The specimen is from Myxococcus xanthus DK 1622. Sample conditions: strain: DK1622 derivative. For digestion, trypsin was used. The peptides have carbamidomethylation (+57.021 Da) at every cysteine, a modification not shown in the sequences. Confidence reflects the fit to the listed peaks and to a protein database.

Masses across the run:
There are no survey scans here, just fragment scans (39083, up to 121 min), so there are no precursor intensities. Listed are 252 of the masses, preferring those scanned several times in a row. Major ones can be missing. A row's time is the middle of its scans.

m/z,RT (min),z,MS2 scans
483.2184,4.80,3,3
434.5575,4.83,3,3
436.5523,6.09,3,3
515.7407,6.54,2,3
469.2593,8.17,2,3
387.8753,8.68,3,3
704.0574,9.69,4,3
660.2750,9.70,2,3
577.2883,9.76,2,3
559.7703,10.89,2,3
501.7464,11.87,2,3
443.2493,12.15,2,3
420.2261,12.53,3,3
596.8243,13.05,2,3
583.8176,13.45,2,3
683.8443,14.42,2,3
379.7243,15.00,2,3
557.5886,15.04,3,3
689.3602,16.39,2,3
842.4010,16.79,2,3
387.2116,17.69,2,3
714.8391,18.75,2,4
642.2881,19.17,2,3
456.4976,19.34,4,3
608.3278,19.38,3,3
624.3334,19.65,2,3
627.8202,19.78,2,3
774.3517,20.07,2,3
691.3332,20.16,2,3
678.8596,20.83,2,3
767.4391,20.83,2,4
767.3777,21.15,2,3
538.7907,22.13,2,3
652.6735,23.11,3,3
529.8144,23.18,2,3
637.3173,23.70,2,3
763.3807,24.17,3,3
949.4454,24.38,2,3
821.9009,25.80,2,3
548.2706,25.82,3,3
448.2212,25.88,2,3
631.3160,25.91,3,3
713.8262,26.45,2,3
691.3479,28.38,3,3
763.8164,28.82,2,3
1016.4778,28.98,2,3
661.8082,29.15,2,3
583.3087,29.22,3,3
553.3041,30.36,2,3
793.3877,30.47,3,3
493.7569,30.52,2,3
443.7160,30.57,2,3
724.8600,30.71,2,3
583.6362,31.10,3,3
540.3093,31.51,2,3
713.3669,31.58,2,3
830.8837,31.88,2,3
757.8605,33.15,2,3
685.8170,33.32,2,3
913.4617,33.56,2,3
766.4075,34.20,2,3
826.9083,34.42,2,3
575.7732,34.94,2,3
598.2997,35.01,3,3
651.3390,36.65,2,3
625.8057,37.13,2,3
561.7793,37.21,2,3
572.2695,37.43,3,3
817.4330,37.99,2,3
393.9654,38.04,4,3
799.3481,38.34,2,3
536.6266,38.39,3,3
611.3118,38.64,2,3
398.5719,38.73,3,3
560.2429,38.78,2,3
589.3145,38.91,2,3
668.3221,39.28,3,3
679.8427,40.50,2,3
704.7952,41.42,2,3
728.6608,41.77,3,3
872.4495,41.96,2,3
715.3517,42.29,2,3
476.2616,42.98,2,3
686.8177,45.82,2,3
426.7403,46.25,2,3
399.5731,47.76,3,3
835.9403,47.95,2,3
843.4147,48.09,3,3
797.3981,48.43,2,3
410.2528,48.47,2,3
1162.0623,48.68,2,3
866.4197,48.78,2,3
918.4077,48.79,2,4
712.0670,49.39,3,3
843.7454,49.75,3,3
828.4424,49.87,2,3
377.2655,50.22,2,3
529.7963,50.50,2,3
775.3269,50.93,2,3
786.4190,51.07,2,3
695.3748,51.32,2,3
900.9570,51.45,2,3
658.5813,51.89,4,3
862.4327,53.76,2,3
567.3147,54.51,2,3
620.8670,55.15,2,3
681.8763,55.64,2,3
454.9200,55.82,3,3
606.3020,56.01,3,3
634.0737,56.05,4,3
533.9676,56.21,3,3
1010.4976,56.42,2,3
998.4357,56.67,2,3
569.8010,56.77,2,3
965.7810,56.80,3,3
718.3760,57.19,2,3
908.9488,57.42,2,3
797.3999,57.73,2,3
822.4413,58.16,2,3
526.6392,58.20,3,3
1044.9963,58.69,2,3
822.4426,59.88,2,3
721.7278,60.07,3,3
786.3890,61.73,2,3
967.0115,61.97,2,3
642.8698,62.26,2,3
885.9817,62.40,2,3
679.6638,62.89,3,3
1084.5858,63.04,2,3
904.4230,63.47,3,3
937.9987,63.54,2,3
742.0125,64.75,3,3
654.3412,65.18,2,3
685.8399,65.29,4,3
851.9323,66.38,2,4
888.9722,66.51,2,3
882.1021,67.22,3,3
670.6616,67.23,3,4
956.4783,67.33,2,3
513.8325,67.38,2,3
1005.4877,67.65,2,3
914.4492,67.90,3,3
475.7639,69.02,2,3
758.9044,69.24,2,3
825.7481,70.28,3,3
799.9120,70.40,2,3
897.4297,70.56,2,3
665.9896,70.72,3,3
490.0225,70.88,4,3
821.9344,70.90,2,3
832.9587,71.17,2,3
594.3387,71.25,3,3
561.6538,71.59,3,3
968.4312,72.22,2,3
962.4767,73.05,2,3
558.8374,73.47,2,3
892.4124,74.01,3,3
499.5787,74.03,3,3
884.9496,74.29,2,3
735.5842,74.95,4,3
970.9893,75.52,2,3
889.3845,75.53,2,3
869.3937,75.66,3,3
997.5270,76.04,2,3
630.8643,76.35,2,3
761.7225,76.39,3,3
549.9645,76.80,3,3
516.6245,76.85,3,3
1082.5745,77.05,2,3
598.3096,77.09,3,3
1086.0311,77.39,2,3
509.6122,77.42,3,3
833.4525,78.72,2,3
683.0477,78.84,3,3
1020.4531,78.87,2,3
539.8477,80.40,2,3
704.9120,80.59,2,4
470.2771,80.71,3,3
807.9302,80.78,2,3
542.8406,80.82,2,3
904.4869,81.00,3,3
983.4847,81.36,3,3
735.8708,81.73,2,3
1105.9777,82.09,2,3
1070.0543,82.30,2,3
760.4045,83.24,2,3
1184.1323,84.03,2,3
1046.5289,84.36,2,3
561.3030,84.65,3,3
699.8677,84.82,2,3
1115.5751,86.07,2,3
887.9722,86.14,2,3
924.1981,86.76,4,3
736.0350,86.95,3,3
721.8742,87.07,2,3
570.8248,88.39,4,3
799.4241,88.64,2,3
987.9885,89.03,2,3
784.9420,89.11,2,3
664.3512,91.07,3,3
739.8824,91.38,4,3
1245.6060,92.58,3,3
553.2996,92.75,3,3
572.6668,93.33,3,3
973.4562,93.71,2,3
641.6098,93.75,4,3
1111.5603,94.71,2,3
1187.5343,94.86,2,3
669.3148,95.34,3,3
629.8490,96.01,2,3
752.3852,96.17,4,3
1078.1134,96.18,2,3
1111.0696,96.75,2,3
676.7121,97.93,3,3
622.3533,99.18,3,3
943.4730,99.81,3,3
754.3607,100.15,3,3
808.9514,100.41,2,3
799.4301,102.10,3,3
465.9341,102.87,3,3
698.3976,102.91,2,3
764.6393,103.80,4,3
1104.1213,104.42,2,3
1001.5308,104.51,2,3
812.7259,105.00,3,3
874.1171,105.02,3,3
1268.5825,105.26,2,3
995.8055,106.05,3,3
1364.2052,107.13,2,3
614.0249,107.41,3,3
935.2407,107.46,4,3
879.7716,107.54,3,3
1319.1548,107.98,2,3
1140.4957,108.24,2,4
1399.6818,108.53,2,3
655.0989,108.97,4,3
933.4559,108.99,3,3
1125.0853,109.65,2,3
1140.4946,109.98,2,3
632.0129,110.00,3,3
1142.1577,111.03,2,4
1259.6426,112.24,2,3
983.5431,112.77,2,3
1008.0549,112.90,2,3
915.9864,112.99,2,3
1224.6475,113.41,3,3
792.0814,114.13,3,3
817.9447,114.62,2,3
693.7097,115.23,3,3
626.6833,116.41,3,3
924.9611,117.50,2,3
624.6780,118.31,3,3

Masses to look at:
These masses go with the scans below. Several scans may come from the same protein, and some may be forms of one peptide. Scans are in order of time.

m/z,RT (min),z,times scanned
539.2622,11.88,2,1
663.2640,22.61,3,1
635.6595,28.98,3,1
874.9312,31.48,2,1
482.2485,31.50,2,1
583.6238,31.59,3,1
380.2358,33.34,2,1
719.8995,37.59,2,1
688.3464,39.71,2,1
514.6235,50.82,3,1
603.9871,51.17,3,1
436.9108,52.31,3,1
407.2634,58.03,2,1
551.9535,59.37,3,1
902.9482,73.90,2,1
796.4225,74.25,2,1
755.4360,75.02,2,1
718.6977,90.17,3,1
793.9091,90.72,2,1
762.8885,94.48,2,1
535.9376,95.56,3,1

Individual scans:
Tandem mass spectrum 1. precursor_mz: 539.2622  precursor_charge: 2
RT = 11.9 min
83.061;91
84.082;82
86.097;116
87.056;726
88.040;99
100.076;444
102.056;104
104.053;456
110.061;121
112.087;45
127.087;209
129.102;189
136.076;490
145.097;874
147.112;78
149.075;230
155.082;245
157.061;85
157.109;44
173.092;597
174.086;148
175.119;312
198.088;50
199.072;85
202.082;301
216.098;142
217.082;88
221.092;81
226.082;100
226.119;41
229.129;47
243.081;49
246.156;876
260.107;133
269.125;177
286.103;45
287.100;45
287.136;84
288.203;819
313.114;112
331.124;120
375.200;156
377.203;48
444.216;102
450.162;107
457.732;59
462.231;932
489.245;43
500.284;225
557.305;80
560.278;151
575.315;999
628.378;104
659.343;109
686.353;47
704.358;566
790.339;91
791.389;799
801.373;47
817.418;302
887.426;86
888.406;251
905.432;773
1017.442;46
Peaks accounted for: [(86.097, "L/I immonium"), (87.056, "N immonium"), (102.056, "E immonium"), (112.087, "R-NH3 immonium"), (145.097, "a2"), (155.082, "b2-H2O"), (157.109, "y1-H2O"), (173.092, "b2"), (174.086, "internal NS-CO"), (175.119, "y1"), (198.088, "internal TN-H2O"), (199.072, "internal SE-H2O"), (202.082, "internal NS"), (216.098, "internal TN"), (217.082, "internal SE"), (229.129, "y2-NH3"), (246.156, "y2"), (269.125, "b3-H2O"), (287.136, "b3"), (313.114, "internal NSE-H2O"), (331.124, "internal NSE"), (375.200, "y3"), (444.216, "y4-H2O"), (462.231, "y4"), (557.305, "y5-H2O"), (575.315, "y5"), (686.353, "y6-H2O"), (704.358, "y6"), (791.389, "y7"), (887.426, "y8-H2O"), (888.406, "y8-NH3"), (905.432, "y8")]
Peptide candidates:
1) ATNSELSEAR (prob. 0.99)

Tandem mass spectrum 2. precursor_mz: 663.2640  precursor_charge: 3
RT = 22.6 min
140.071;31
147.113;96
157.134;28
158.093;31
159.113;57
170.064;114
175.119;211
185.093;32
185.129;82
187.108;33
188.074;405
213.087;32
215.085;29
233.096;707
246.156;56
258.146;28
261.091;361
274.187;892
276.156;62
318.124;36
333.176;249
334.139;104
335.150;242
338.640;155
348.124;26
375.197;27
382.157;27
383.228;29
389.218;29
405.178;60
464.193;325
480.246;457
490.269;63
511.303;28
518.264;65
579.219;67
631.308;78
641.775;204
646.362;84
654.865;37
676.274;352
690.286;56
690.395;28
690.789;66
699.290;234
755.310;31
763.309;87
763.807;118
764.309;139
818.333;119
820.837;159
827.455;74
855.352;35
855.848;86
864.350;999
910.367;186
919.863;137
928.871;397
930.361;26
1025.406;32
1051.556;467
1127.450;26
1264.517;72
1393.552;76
Peaks accounted for: no ion series assigned
Peptide candidates: no confident match

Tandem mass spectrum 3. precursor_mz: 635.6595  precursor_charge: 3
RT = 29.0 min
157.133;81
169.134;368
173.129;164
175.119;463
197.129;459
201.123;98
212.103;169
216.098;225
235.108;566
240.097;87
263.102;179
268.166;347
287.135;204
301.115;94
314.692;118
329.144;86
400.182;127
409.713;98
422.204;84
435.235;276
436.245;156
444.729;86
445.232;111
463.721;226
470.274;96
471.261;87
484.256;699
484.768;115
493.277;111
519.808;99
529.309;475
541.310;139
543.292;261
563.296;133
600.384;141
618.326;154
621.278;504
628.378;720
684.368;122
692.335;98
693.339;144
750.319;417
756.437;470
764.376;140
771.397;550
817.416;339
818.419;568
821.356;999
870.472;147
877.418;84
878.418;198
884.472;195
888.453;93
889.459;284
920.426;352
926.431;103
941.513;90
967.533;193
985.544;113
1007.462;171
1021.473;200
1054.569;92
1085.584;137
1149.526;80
Peaks accounted for: [(175.119, "y1"), (314.692, "b6 2+"), (493.277, "b9 2+"), (529.309, "b5"), (600.384, "a6"), (621.278, "y5"), (628.378, "b6"), (750.319, "y6"), (756.437, "b7"), (821.356, "y7"), (920.426, "y8"), (967.533, "b9-H2O"), (985.544, "b9"), (1021.473, "y9"), (1149.526, "y10")]
Peptide candidates:
1) RLSTAVQQTVAEGQCTR (prob. 0.99)
Probable co-eluting peptide: DFENAEQPYR [z=2] - b2 263.102, y3 435.235, y4 563.296, y5 692.335, y7 877.418

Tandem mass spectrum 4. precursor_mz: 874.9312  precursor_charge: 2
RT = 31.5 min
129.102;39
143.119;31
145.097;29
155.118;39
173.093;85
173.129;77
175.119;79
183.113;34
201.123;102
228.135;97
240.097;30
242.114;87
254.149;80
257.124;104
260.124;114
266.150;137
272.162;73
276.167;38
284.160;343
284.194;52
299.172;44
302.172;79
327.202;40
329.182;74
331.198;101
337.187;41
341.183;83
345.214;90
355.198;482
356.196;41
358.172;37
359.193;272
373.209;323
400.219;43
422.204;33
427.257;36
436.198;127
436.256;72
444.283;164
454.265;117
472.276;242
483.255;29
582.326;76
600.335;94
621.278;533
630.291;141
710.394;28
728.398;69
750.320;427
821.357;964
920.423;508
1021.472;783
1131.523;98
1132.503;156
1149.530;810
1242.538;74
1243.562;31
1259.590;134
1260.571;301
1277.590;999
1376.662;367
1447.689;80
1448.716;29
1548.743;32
Against scan 3, the neutral mass is about 156.11 Da lighter. The peaks in common include that scan's y1, y5, y6, y7, y8, y9 and y10. Moved by the same mass: that scan's b5 to 373.209 (b4 here), b6 to 472.276 (b5 here), b7 to 600.335 (b6 here).
Peaks accounted for: [(145.097, "internal TA-CO"), (173.093, "internal TA"), (173.129, "a2"), (175.119, "y1"), (183.113, "b2-H2O"), (201.123, "b2"), (228.135, "internal VQ"), (242.114, "internal STA-H2O"), (254.149, "internal TAV-H2O"), (257.124, "internal QQ"), (260.124, "internal STA"), (272.162, "internal TAV"), (276.167, "y2"), (284.160, "b3-H2O"), (299.172, "internal AVQ"), (302.172, "b3"), (329.182, "internal QTV"), (345.214, "a4"), (355.198, "b4-H2O"), (358.172, "internal QQT"), (359.193, "internal STAV"), (373.209, "b4"), (400.219, "internal TAVQ"), (436.198, "y3"), (444.283, "a5"), (454.265, "b5-H2O"), (472.276, "b5"), (582.326, "b6-H2O"), (600.335, "b6"), (621.278, "y5"), (630.291, "y11-H2O 2+"), (728.398, "b7"), (750.320, "y6"), (821.357, "y7"), (920.423, "y8"), (1021.472, "y9"), (1131.523, "y10-H2O"), (1132.503, "y10-NH3"), (1149.530, "y10"), (1259.590, "y11-H2O"), (1260.571, "y11-NH3"), (1277.590, "y11"), (1376.662, "y12"), (1447.689, "y13"), (1548.743, "y14")]
Peptide candidates:
1) LSTAVQQTVAEGQCTR (prob. 0.99)

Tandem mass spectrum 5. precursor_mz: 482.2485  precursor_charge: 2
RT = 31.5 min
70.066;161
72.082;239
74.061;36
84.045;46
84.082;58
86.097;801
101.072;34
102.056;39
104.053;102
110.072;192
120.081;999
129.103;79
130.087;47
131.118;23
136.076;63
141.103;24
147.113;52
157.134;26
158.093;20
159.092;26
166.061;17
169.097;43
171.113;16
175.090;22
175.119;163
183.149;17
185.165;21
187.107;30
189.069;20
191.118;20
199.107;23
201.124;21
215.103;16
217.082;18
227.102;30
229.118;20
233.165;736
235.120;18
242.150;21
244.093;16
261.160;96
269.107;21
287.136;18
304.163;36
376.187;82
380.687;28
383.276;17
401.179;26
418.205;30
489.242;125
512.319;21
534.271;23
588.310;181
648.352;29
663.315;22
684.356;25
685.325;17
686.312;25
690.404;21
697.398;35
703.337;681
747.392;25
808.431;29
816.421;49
Peaks accounted for: [(72.082, "V immonium"), (84.045, "E-H2O immonium"), (86.097, "L/I immonium"), (102.056, "E immonium"), (120.081, "F immonium"), (158.093, "y1-NH3"), (171.113, "internal VA"), (175.119, "y1"), (187.107, "internal DV-CO"), (201.124, "internal ID-CO"), (215.103, "internal DV"), (229.118, "internal ID"), (233.165, "a2"), (244.093, "internal NE"), (261.160, "b2"), (287.136, "y2-NH3"), (304.163, "y2"), (376.187, "b3"), (401.179, "y3-NH3"), (418.205, "y3"), (489.242, "y4"), (588.310, "y5"), (685.325, "y6-H2O"), (686.312, "y6-NH3"), (703.337, "y6"), (816.421, "y7")]
Peptide candidates:
1) FIDVANER (prob. 0.99)

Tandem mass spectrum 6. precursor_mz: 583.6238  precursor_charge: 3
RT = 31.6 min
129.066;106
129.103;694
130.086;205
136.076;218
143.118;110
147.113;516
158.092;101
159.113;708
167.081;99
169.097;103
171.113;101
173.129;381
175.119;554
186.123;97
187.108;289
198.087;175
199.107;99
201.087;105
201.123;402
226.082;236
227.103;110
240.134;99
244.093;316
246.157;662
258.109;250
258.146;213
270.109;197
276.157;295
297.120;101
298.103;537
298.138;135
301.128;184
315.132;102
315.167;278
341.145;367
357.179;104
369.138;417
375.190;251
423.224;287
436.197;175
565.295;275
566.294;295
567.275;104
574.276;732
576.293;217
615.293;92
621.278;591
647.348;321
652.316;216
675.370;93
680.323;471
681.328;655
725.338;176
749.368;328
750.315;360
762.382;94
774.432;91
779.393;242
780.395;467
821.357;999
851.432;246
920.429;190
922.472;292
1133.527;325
The same neutral mass as scan 4, at another charge and at about the same time. Shared peaks include that scan's b2, y1, y3, y5, y6, y7 and y8.
Peaks accounted for: [(158.092, "y1-NH3"), (173.129, "a2"), (175.119, "y1"), (201.123, "b2"), (258.109, "internal AEG"), (357.179, "internal VAEG"), (436.197, "y3"), (621.278, "y5"), (680.323, "y12-NH3 2+"), (750.315, "y6"), (821.357, "y7"), (920.429, "y8")]
Peptide candidates:
1) LSTAVQQTVAEGQCTR (prob. 0.90)
Probable co-eluting peptide: QDAAVDAAFEK [z=2] - y1 147.113, b2 244.093, y2 276.157, b3 315.132, y3 423.224, y5 565.295, y7 779.393

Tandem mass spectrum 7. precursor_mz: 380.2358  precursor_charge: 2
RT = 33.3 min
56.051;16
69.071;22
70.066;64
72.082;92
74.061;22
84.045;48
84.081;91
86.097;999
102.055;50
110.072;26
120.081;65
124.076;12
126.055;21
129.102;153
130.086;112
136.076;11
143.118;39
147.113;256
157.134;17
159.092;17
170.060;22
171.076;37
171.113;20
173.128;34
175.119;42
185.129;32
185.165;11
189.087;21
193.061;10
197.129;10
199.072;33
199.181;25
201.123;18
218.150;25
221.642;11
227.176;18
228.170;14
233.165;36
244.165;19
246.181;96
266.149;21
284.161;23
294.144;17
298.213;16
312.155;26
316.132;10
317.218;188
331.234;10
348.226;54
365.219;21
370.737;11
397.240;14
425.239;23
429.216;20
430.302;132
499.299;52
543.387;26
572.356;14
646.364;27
Peaks accounted for: [(72.082, "V immonium"), (84.045, "E-H2O immonium"), (84.081, "K-NH3 immonium"), (86.097, "L/I immonium"), (102.055, "a1"), (129.102, "y1-H2O"), (130.086, "y1-NH3"), (143.118, "internal AV-CO"), (147.113, "y1"), (157.134, "internal LA-CO"), (171.113, "internal AV"), (173.128, "internal SI-CO"), (185.129, "internal LA"), (189.087, "a2"), (199.072, "b2-H2O"), (199.181, "internal IL-CO"), (201.123, "internal SI"), (227.176, "internal IL"), (228.170, "y2-H2O"), (246.181, "y2"), (298.213, "internal ILA"), (312.155, "b3-H2O"), (317.218, "y3"), (425.239, "b4-H2O"), (430.302, "y4"), (543.387, "y5")]
Peptide candidates:
1) ESILAVK (prob. 0.99)

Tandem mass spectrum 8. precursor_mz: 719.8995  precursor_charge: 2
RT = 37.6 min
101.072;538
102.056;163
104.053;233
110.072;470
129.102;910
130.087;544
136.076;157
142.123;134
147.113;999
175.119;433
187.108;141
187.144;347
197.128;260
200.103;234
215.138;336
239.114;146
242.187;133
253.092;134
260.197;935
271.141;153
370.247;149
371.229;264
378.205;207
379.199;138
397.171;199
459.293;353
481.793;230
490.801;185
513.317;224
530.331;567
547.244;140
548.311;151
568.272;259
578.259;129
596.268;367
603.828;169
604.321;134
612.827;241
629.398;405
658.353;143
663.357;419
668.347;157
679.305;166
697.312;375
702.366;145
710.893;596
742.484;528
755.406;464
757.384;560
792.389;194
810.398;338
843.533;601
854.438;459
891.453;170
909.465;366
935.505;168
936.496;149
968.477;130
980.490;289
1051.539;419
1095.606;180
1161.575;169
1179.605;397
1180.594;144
Peaks accounted for: [(101.072, "Q immonium"), (102.056, "E immonium"), (110.072, "H immonium"), (129.102, "y1-H2O"), (130.087, "y1-NH3"), (147.113, "y1"), (187.144, "a2"), (197.128, "b2-H2O"), (200.103, "internal AQ"), (215.138, "b2"), (239.114, "internal HT"), (242.187, "y2-H2O"), (253.092, "internal DH"), (260.197, "y2"), (271.141, "internal AAQ"), (370.247, "y3-H2O"), (371.229, "y3-NH3"), (459.293, "y4"), (481.793, "y9-H2O 2+"), (490.801, "y9 2+"), (530.331, "y5"), (548.311, "y10 2+"), (568.272, "a5"), (578.259, "b5-H2O"), (596.268, "b5"), (603.828, "y11-H2O 2+"), (604.321, "y11-NH3 2+"), (612.827, "y11 2+"), (629.398, "y6"), (663.357, "y12 2+"), (679.305, "b6-H2O"), (697.312, "b6"), (710.893, "precursor-H2O 2+"), (742.484, "y7"), (792.389, "b7-H2O"), (810.398, "b7"), (843.533, "y8"), (891.453, "b8-H2O"), (909.465, "b8"), (980.490, "b9"), (1051.539, "b10"), (1095.606, "y10"), (1161.575, "b11-H2O"), (1179.605, "b11")]
Peptide candidates:
1) LTEDHTLVAAQLK (prob. 0.99)

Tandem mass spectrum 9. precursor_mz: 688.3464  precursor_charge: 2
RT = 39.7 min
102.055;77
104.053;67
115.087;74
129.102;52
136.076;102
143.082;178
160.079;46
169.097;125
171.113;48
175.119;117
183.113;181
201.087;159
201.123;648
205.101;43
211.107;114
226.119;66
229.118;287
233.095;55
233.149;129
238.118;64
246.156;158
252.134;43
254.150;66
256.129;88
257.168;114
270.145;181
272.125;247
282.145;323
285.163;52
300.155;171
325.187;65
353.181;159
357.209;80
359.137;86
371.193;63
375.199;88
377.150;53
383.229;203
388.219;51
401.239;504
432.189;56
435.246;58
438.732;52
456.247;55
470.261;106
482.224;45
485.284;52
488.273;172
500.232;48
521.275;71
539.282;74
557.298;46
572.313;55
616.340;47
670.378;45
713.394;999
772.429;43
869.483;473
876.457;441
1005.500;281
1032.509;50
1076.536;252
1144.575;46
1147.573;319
Peaks accounted for: [(102.055, "a1"), (115.087, "internal AA-CO"), (136.076, "Y immonium"), (143.082, "internal AA"), (171.113, "internal VA"), (175.119, "y1"), (201.087, "internal AE"), (201.123, "a2"), (211.107, "b2-H2O"), (226.119, "internal PQ"), (229.118, "b2"), (246.156, "y2"), (272.125, "internal AAE"), (282.145, "b3-H2O"), (300.155, "b3"), (353.181, "b4-H2O"), (371.193, "b4"), (375.199, "y3"), (438.732, "y7 2+"), (482.224, "b5-H2O"), (500.232, "b5"), (539.282, "internal PQIEA"), (616.340, "y5"), (713.394, "y6"), (876.457, "y7"), (1005.500, "y8"), (1076.536, "y9"), (1147.573, "y10")]
Peptide candidates:
1) EVAAEYPQIEAR (prob. 0.99)

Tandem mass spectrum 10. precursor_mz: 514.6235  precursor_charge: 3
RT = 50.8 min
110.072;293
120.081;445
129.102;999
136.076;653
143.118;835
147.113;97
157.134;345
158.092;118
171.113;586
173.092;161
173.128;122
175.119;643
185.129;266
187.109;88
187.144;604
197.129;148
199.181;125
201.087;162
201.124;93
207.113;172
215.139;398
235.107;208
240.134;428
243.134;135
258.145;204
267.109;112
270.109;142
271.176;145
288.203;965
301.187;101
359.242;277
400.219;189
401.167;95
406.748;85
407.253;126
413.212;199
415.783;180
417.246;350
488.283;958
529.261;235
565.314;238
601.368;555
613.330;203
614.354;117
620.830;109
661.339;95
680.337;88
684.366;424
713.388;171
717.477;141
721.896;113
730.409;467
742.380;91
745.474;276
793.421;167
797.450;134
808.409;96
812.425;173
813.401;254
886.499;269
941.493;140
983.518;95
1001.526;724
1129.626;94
Peaks accounted for: [(143.118, "a2"), (157.134, "internal AI-CO"), (158.092, "y1-NH3"), (171.113, "b2"), (173.092, "internal AE-CO"), (175.119, "y1"), (185.129, "internal AI"), (201.087, "internal AE"), (215.139, "internal IE-CO"), (240.134, "internal EK-H2O"), (243.134, "internal IE"), (258.145, "internal EK"), (288.203, "y2"), (301.187, "y5 2+"), (400.219, "y3-NH3"), (401.167, "internal N[Deamidated]GVE"), (417.246, "y3"), (488.283, "y4"), (565.314, "y10 2+"), (601.368, "y5"), (620.830, "y11-H2O 2+"), (713.388, "b7"), (721.896, "y13 2+"), (730.409, "y6"), (886.499, "y8"), (941.493, "b9"), (983.518, "y9-H2O"), (1001.526, "y9"), (1129.626, "y10")]
Peptide candidates:
1) VAIEKN[Deamidated]GVEIAELR (prob. 0.99)

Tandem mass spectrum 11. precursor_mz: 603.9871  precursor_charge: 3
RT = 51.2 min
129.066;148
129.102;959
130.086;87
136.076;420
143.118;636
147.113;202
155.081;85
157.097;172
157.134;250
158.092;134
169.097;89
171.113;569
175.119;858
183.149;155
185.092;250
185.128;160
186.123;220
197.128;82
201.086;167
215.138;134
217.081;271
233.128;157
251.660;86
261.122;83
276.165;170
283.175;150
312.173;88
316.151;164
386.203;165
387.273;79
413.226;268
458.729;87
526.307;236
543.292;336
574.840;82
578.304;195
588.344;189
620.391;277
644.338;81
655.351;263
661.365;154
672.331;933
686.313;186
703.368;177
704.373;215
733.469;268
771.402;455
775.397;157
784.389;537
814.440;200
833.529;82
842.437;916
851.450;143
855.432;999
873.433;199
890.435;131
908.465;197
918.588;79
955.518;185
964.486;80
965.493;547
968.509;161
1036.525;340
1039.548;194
Peaks accounted for: [(143.118, "internal VA-CO"), (157.134, "internal AI-CO"), (158.092, "b3 2+"), (171.113, "internal VA"), (175.119, "y1"), (185.128, "internal AI"), (197.128, "internal TL-H2O"), (201.086, "internal AE"), (215.138, "internal TL"), (276.165, "y2"), (386.203, "b7 2+"), (413.226, "y3"), (526.307, "y4"), (543.292, "b5"), (578.304, "b11 2+"), (644.338, "a6"), (655.351, "y5"), (672.331, "b6"), (771.402, "b7"), (784.389, "y6"), (814.440, "a8"), (842.437, "b8"), (855.432, "y7"), (955.518, "b9"), (968.509, "y8"), (1039.548, "y9")]
Peptide candidates:
1) RGTLDEVAIAEEIHTR (prob. 0.99)

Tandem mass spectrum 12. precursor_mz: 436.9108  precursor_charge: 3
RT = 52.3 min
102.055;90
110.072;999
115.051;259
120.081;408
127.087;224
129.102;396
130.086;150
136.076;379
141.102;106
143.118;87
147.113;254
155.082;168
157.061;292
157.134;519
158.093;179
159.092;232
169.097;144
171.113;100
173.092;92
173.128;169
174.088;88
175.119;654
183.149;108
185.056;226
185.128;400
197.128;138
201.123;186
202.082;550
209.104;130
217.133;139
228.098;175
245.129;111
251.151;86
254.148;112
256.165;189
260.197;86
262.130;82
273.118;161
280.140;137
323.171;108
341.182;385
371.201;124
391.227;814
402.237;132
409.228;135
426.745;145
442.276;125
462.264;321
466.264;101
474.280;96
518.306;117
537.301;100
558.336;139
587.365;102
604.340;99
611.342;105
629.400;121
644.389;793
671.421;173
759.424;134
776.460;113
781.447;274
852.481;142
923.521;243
Peaks accounted for: [(110.072, "H immonium"), (143.118, "internal GL-CO"), (157.134, "internal AI-CO"), (158.093, "y1-NH3"), (159.092, "W immonium"), (171.113, "internal GL"), (174.088, "a2"), (175.119, "y1"), (185.056, "b2-NH3"), (185.128, "internal AI"), (202.082, "b2"), (209.104, "internal AH"), (256.165, "internal AIA"), (273.118, "b3"), (280.140, "internal AAH"), (391.227, "y6 2+"), (426.745, "y7 2+"), (462.264, "y8 2+"), (474.280, "y3"), (587.365, "y4"), (611.342, "y11 2+"), (644.389, "y5"), (781.447, "y6"), (852.481, "y7"), (923.521, "y8")]
Peptide candidates:
1) SNAIAAHGLWLR (prob. 0.99)

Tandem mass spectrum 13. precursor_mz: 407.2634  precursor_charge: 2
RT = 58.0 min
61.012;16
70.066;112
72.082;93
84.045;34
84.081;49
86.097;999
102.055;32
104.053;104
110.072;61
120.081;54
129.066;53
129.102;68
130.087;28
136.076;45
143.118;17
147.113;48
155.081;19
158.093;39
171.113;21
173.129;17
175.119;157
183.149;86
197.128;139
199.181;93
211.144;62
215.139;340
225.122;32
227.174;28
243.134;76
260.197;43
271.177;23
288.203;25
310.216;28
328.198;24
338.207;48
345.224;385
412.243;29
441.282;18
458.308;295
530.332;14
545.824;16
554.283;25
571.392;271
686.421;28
Peaks accounted for: [(84.045, "E-H2O immonium"), (86.097, "L/I immonium"), (102.055, "a1"), (143.118, "internal LG-CO"), (158.093, "y1-NH3"), (171.113, "internal LG"), (175.119, "y1"), (199.181, "internal IL-CO"), (215.139, "a2"), (225.122, "b2-H2O"), (227.174, "internal IL"), (243.134, "b2"), (271.177, "y2-NH3"), (288.203, "y2"), (328.198, "y3-NH3"), (338.207, "b3-H2O"), (345.224, "y3"), (441.282, "y4-NH3"), (458.308, "y4"), (571.392, "y5")]
Peptide candidates:
1) EILLGLR (prob. 0.99)

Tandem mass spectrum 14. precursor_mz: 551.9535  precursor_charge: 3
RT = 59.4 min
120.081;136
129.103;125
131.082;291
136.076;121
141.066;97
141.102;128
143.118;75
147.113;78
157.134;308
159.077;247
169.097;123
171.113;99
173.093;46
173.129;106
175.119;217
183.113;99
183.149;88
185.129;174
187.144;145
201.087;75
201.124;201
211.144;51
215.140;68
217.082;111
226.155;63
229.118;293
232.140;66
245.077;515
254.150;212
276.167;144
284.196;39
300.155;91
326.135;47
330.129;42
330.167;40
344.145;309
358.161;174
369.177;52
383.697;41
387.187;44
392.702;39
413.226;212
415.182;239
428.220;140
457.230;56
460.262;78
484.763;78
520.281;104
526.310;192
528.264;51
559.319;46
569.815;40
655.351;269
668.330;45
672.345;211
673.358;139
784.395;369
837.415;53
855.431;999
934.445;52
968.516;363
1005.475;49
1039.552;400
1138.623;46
Compared with scan 11, this peptide measures about 156.10 Da lighter. Recurring here: scan 11's y2, y3, y4, y5, y6, y7, y8 and y9. Moved by the same mass: scan 11's b5 to 387.187 (b4 here).
Peaks accounted for: [(131.082, "a2"), (141.066, "b2-H2O"), (143.118, "internal VA-CO"), (157.134, "internal AI-CO"), (159.077, "b2"), (171.113, "internal VA"), (173.093, "internal AE-CO"), (175.119, "y1"), (185.129, "internal AI"), (187.144, "internal TL-CO"), (201.087, "internal AE"), (201.124, "internal LD-CO"), (215.140, "internal TL"), (217.082, "internal DE-CO"), (229.118, "internal LD"), (245.077, "internal DE"), (254.150, "b3-H2O"), (276.167, "y2"), (284.196, "internal VAI"), (300.155, "internal EVA"), (326.135, "internal DEV-H2O"), (330.129, "internal AEE"), (330.167, "internal TLD"), (344.145, "internal DEV"), (358.161, "internal LDE"), (369.177, "b4-H2O"), (383.697, "y6-H2O 2+"), (387.187, "b4"), (392.702, "y6 2+"), (413.226, "y3"), (415.182, "internal DEVA"), (428.220, "y7 2+"), (457.230, "internal LDEV"), (484.763, "y8 2+"), (520.281, "y9 2+"), (526.310, "y4"), (569.815, "y10 2+"), (655.351, "y5"), (668.330, "b7-H2O"), (784.395, "y6"), (837.415, "y7-H2O"), (855.431, "y7"), (968.516, "y8"), (1039.552, "y9"), (1138.623, "y10")]
Peptide candidates:
1) GTLDEVAIAEEIHTR (prob. 0.99)

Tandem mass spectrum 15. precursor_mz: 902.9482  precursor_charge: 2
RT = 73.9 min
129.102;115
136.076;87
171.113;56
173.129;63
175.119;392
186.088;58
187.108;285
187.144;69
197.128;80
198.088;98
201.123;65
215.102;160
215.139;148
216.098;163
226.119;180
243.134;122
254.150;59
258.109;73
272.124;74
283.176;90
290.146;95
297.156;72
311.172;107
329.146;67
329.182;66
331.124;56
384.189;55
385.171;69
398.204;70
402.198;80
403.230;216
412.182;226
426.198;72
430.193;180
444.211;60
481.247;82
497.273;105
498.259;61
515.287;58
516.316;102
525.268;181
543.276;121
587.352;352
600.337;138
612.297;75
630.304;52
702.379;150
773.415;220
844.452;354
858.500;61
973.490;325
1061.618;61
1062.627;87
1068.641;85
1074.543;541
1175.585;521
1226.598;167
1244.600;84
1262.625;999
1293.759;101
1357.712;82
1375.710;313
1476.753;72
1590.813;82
Peaks accounted for: [(173.129, "internal LS-CO"), (175.119, "y1"), (187.108, "a2"), (187.144, "internal TL-CO"), (197.128, "internal TL-H2O"), (198.088, "internal GGT-H2O"), (201.123, "internal LS"), (215.102, "b2"), (215.139, "internal TL"), (216.098, "internal GGT"), (258.109, "internal AAD"), (272.124, "b3"), (290.146, "y2"), (329.146, "b4"), (329.182, "internal GGTL"), (402.198, "a5"), (403.230, "y3"), (412.182, "b5-H2O"), (430.193, "b5"), (516.316, "y4"), (525.268, "b6-H2O"), (543.276, "b6"), (587.352, "y5"), (612.297, "b7-H2O"), (630.304, "b7"), (702.379, "y6"), (773.415, "y7"), (844.452, "y8"), (973.490, "y9"), (1074.543, "y10"), (1175.585, "y11"), (1244.600, "y12-H2O"), (1262.625, "y12"), (1375.710, "y13"), (1476.753, "y14")]
Peptide candidates:
1) DVGGTLSTTEAADAILDR (prob. 0.99)

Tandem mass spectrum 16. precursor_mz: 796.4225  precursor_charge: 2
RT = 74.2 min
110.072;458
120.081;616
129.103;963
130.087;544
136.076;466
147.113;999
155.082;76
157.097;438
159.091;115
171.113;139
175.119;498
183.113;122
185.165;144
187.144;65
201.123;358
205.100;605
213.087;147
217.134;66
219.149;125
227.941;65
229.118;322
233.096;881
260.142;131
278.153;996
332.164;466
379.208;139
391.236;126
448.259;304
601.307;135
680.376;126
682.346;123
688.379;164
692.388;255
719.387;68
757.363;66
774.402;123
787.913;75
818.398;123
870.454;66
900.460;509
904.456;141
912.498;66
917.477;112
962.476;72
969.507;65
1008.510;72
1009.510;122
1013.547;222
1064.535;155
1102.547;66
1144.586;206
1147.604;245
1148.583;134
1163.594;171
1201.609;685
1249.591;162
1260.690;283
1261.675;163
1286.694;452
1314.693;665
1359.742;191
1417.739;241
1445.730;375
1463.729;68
Peaks accounted for: [(129.103, "y1-H2O"), (130.087, "y1-NH3"), (147.113, "y1"), (171.113, "internal GL"), (183.113, "internal IS-H2O"), (201.123, "internal IS"), (205.100, "a2"), (213.087, "internal PD"), (229.118, "internal DL"), (233.096, "b2"), (260.142, "y2-H2O"), (278.153, "y2"), (332.164, "b3"), (391.236, "y3"), (448.259, "y4"), (601.307, "b11 2+"), (680.376, "y12 2+"), (688.379, "b6"), (692.388, "y6"), (787.913, "precursor-NH3 2+"), (900.460, "b8"), (904.456, "y8"), (1013.547, "b9"), (1144.586, "b10"), (1147.604, "y10"), (1201.609, "b11"), (1260.690, "y11"), (1286.694, "a12"), (1314.693, "b12"), (1359.742, "y12"), (1417.739, "a13"), (1445.730, "b13")]
Peptide candidates:
1) TMVISRPDLMGLMK (prob. 0.99)

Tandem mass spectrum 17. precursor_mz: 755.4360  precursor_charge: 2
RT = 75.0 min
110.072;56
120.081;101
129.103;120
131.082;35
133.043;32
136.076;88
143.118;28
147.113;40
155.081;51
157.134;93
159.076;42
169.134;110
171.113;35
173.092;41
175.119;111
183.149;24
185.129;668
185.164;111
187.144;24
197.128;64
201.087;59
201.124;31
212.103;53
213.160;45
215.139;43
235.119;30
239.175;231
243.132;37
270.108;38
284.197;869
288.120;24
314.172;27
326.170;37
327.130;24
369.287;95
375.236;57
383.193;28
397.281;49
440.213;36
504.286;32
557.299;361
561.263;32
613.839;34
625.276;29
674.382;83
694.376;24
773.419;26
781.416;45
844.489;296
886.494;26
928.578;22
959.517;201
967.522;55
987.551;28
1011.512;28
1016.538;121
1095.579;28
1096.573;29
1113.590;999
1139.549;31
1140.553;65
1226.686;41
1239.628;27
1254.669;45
Peaks accounted for: [(143.118, "internal AV-CO"), (155.081, "internal PG"), (157.134, "a2"), (171.113, "internal AV"), (175.119, "y1"), (185.129, "b2"), (185.164, "internal VI-CO"), (201.124, "internal VT"), (213.160, "internal VI"), (215.139, "internal IE-CO"), (243.132, "internal IE"), (270.108, "internal PGD"), (284.197, "b3"), (327.130, "internal PGDG"), (369.287, "a4"), (375.236, "y3"), (383.193, "internal IPGD"), (397.281, "b4"), (440.213, "internal PGDGI"), (557.299, "y11 2+"), (613.839, "y12 2+"), (674.382, "y6"), (844.489, "y8"), (959.517, "y9"), (1016.538, "y10"), (1095.579, "y11-H2O"), (1096.573, "y11-NH3"), (1113.590, "y11"), (1226.686, "y12")]
Peptide candidates:
1) IAVIPGDGIGIEVTR (prob. 0.99)

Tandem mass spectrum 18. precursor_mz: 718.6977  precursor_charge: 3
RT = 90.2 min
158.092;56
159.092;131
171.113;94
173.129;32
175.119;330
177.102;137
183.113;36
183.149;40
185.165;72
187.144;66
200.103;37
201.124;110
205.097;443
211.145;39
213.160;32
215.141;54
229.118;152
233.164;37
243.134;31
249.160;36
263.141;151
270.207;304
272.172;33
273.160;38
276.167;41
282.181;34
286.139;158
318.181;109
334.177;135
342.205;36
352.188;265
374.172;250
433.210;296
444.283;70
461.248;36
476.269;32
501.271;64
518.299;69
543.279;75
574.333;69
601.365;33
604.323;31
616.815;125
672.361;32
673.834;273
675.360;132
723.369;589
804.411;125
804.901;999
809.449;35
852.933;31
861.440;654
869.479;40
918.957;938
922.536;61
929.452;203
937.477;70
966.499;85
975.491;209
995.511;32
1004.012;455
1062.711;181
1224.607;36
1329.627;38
Peaks accounted for: [(158.092, "y1-NH3"), (171.113, "internal GL"), (175.119, "y1"), (177.102, "a2"), (183.149, "internal PL-CO"), (201.124, "internal LD-CO"), (205.097, "b2"), (211.145, "internal PL"), (229.118, "internal LD"), (263.141, "internal YV"), (282.181, "internal PLA"), (286.139, "internal GLD"), (318.181, "b3"), (342.205, "internal LDL"), (433.210, "b4"), (543.279, "y9 2+"), (604.323, "b10-H2O 2+"), (616.815, "y10 2+"), (672.361, "y6"), (673.834, "y11 2+"), (723.369, "y12 2+"), (804.901, "y13 2+"), (852.933, "y14-NH3 2+"), (861.440, "y14 2+"), (918.957, "y15 2+"), (929.452, "y8"), (966.499, "y16-H2O 2+"), (975.491, "y16 2+"), (1004.012, "y17 2+"), (1329.627, "y11-NH3")]
Peptide candidates:
1) FGLDLYVNFRPCSPLAER (prob. 0.99)

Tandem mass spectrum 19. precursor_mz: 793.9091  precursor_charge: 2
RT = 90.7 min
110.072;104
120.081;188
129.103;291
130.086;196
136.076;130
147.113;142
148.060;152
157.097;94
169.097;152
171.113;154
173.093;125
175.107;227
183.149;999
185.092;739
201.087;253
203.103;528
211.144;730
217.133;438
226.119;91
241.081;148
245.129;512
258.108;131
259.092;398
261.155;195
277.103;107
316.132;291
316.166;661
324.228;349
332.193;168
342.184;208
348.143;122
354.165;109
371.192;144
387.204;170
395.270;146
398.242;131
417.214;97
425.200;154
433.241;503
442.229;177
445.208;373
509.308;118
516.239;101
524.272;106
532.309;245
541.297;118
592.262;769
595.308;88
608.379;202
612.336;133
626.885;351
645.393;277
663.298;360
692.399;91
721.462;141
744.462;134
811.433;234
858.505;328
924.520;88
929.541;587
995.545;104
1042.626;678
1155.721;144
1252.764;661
Peaks accounted for: [(120.081, "F immonium"), (148.060, "y1"), (241.081, "b2-NH3"), (258.108, "b2"), (259.092, "y2-H2O"), (277.103, "y2"), (316.166, "internal APF"), (348.143, "y3"), (354.165, "b3-NH3"), (371.192, "b3"), (387.204, "internal APFA"), (425.200, "b4-NH3"), (442.229, "b4"), (445.208, "internal PFAE"), (524.272, "b5-NH3"), (541.297, "b5"), (592.262, "y5"), (595.308, "b6-NH3"), (612.336, "b6"), (663.298, "y6"), (811.433, "b8"), (924.520, "b9"), (995.545, "b10")]
Peptide candidates:
1) QELAVAQAIAPFAEE (prob. 0.99)
Probable co-eluting peptide: TTMPILANVLVTANK [z=2] - y1 147.113, b2 203.103, y2 261.155, y3 332.193, y4 433.241, y5 532.309, y6 645.393, y7 744.462, y8 858.505, y9 929.541, y10 1042.626, y12 1252.764

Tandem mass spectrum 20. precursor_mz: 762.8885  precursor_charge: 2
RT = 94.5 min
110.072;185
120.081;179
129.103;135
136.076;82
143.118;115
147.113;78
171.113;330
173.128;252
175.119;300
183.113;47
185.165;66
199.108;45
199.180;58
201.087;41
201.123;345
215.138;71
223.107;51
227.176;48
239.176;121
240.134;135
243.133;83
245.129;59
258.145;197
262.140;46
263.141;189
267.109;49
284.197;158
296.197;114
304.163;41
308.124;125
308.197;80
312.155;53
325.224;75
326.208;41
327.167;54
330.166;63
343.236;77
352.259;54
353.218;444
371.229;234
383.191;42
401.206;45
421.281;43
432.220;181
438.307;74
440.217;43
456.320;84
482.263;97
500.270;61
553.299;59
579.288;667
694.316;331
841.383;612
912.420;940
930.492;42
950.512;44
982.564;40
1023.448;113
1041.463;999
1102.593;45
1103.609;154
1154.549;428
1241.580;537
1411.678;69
Peaks accounted for: [(120.081, "F immonium"), (143.118, "a2"), (171.113, "b2"), (173.128, "internal LS-CO"), (175.119, "y1"), (183.113, "internal LS-H2O"), (201.087, "internal EA"), (201.123, "internal LS"), (215.138, "internal LE-CO"), (240.134, "internal GLS-H2O"), (243.133, "internal LE"), (258.145, "internal GLS"), (284.197, "b3"), (304.163, "y2"), (312.155, "internal SLE-H2O"), (330.166, "internal SLE"), (343.236, "a4"), (353.218, "b4-H2O"), (371.229, "b4"), (401.206, "internal SLEA"), (432.220, "y4"), (579.288, "y5"), (694.316, "y6"), (841.383, "y7"), (912.420, "y8"), (1023.448, "y9-H2O"), (1041.463, "y9"), (1154.549, "y10"), (1241.580, "y11"), (1411.678, "y13")]
Peptide candidates:
1) LGLSLEAFDFGAER (prob. 0.99)

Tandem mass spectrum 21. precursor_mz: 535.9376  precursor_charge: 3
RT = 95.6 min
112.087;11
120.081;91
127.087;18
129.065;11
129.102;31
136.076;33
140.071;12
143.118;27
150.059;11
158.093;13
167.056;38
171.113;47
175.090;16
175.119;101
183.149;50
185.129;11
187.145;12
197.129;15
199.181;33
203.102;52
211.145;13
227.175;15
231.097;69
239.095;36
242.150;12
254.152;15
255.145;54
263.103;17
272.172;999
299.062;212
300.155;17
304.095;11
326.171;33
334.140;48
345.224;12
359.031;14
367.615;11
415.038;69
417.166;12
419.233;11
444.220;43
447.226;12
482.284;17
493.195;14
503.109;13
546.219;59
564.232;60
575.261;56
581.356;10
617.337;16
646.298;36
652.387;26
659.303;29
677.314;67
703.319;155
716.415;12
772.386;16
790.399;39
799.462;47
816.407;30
Peaks accounted for: [(112.087, "R-NH3 immonium"), (120.081, "F immonium"), (129.065, "internal GA"), (143.118, "internal LG-CO"), (158.093, "y1-NH3"), (171.113, "internal LG"), (175.119, "y1"), (185.129, "internal AI"), (199.181, "internal IL-CO"), (203.102, "a2"), (227.175, "internal IL"), (231.097, "b2"), (242.150, "internal LGA"), (255.145, "y2-NH3"), (263.103, "internal FD"), (272.172, "y2"), (300.155, "internal DAI"), (304.095, "internal MGD"), (334.140, "internal FDA"), (444.220, "y4"), (447.226, "internal FDAI"), (493.195, "b4"), (546.219, "b5-H2O"), (564.232, "b5"), (575.261, "y5"), (646.298, "y6"), (659.303, "b6-H2O"), (677.314, "b6"), (703.319, "y7"), (772.386, "b7-H2O"), (790.399, "b7"), (816.407, "y8")]
Peptide candidates:
1) TEFDAILLGAMGDPR (prob. 0.99)

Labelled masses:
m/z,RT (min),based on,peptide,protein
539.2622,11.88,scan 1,ATNSELSEAR,Protein phosphatase/cyclic nucleotide-binding domain protein (Q1D452)
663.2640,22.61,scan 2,unassigned,-
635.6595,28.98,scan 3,RLSTAVQQTVAEGQCTR,3-isopropylmalate dehydrogenase (Q1DCT3)
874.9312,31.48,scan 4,LSTAVQQTVAEGQCTR,3-isopropylmalate dehydrogenase (Q1DCT3)
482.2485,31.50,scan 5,FIDVANER,Protein phosphatase/cyclic nucleotide-binding domain protein (Q1D452)
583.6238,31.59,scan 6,LSTAVQQTVAEGQCTR,3-isopropylmalate dehydrogenase (Q1DCT3)
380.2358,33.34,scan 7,ESILAVK,Protein phosphatase/cyclic nucleotide-binding domain protein (Q1D452)
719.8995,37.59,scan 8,LTEDHTLVAAQLK,Protein phosphatase/cyclic nucleotide-binding domain protein (Q1D452)
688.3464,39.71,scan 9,EVAAEYPQIEAR,3-isopropylmalate dehydrogenase (Q1DCT3)
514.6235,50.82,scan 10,VAIEKN[Deamidated]GVEIAELR,Protein phosphatase/cyclic nucleotide-binding domain protein (Q1D452)
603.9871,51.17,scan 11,RGTLDEVAIAEEIHTR,3-isopropylmalate dehydrogenase (Q1DCT3)
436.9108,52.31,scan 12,SNAIAAHGLWLR,3-isopropylmalate dehydrogenase (Q1DCT3)
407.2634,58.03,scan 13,EILLGLR,3-isopropylmalate dehydrogenase (Q1DCT3)
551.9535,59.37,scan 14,GTLDEVAIAEEIHTR,3-isopropylmalate dehydrogenase (Q1DCT3)
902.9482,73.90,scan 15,DVGGTLSTTEAADAILDR,3-isopropylmalate dehydrogenase (Q1DCT3)
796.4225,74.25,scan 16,TMVISRPDLMGLMK,Protein phosphatase/cyclic nucleotide-binding domain protein (Q1D452)
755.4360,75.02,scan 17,IAVIPGDGIGIEVTR,3-isopropylmalate dehydrogenase (Q1DCT3)
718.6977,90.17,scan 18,FGLDLYVNFRPCSPLAER,3-isopropylmalate dehydrogenase (Q1DCT3)
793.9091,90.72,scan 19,QELAVAQAIAPFAEE,Protein phosphatase/cyclic nucleotide-binding domain protein (Q1D452)
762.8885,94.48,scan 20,LGLSLEAFDFGAER,3-isopropylmalate dehydrogenase (Q1DCT3)
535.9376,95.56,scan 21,TEFDAILLGAMGDPR,3-isopropylmalate dehydrogenase (Q1DCT3)

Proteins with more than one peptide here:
- Scans 1, 5, 7, 8, 10, 16 and 19: 7 peptides of Protein phosphatase/cyclic nucleotide-binding domain protein (MXAN_4398, Q1D452). These scans cover residues 145-157, 232-239, 323-336, 364-377, 379-385 and 400-424 of its 424 residues.
- Scans 3, 4, 6, 9, 11, 12, 13, 14, 15, 17, 18, 20 and 21: 12 peptides of 3-isopropylmalate dehydrogenase (MXAN_1283, Q1DCT3). These scans cover residues 4-18, 33-46, 64-78, 87-111, 145-160, 188-199, 203-214 and 312-346 of its 356 residues.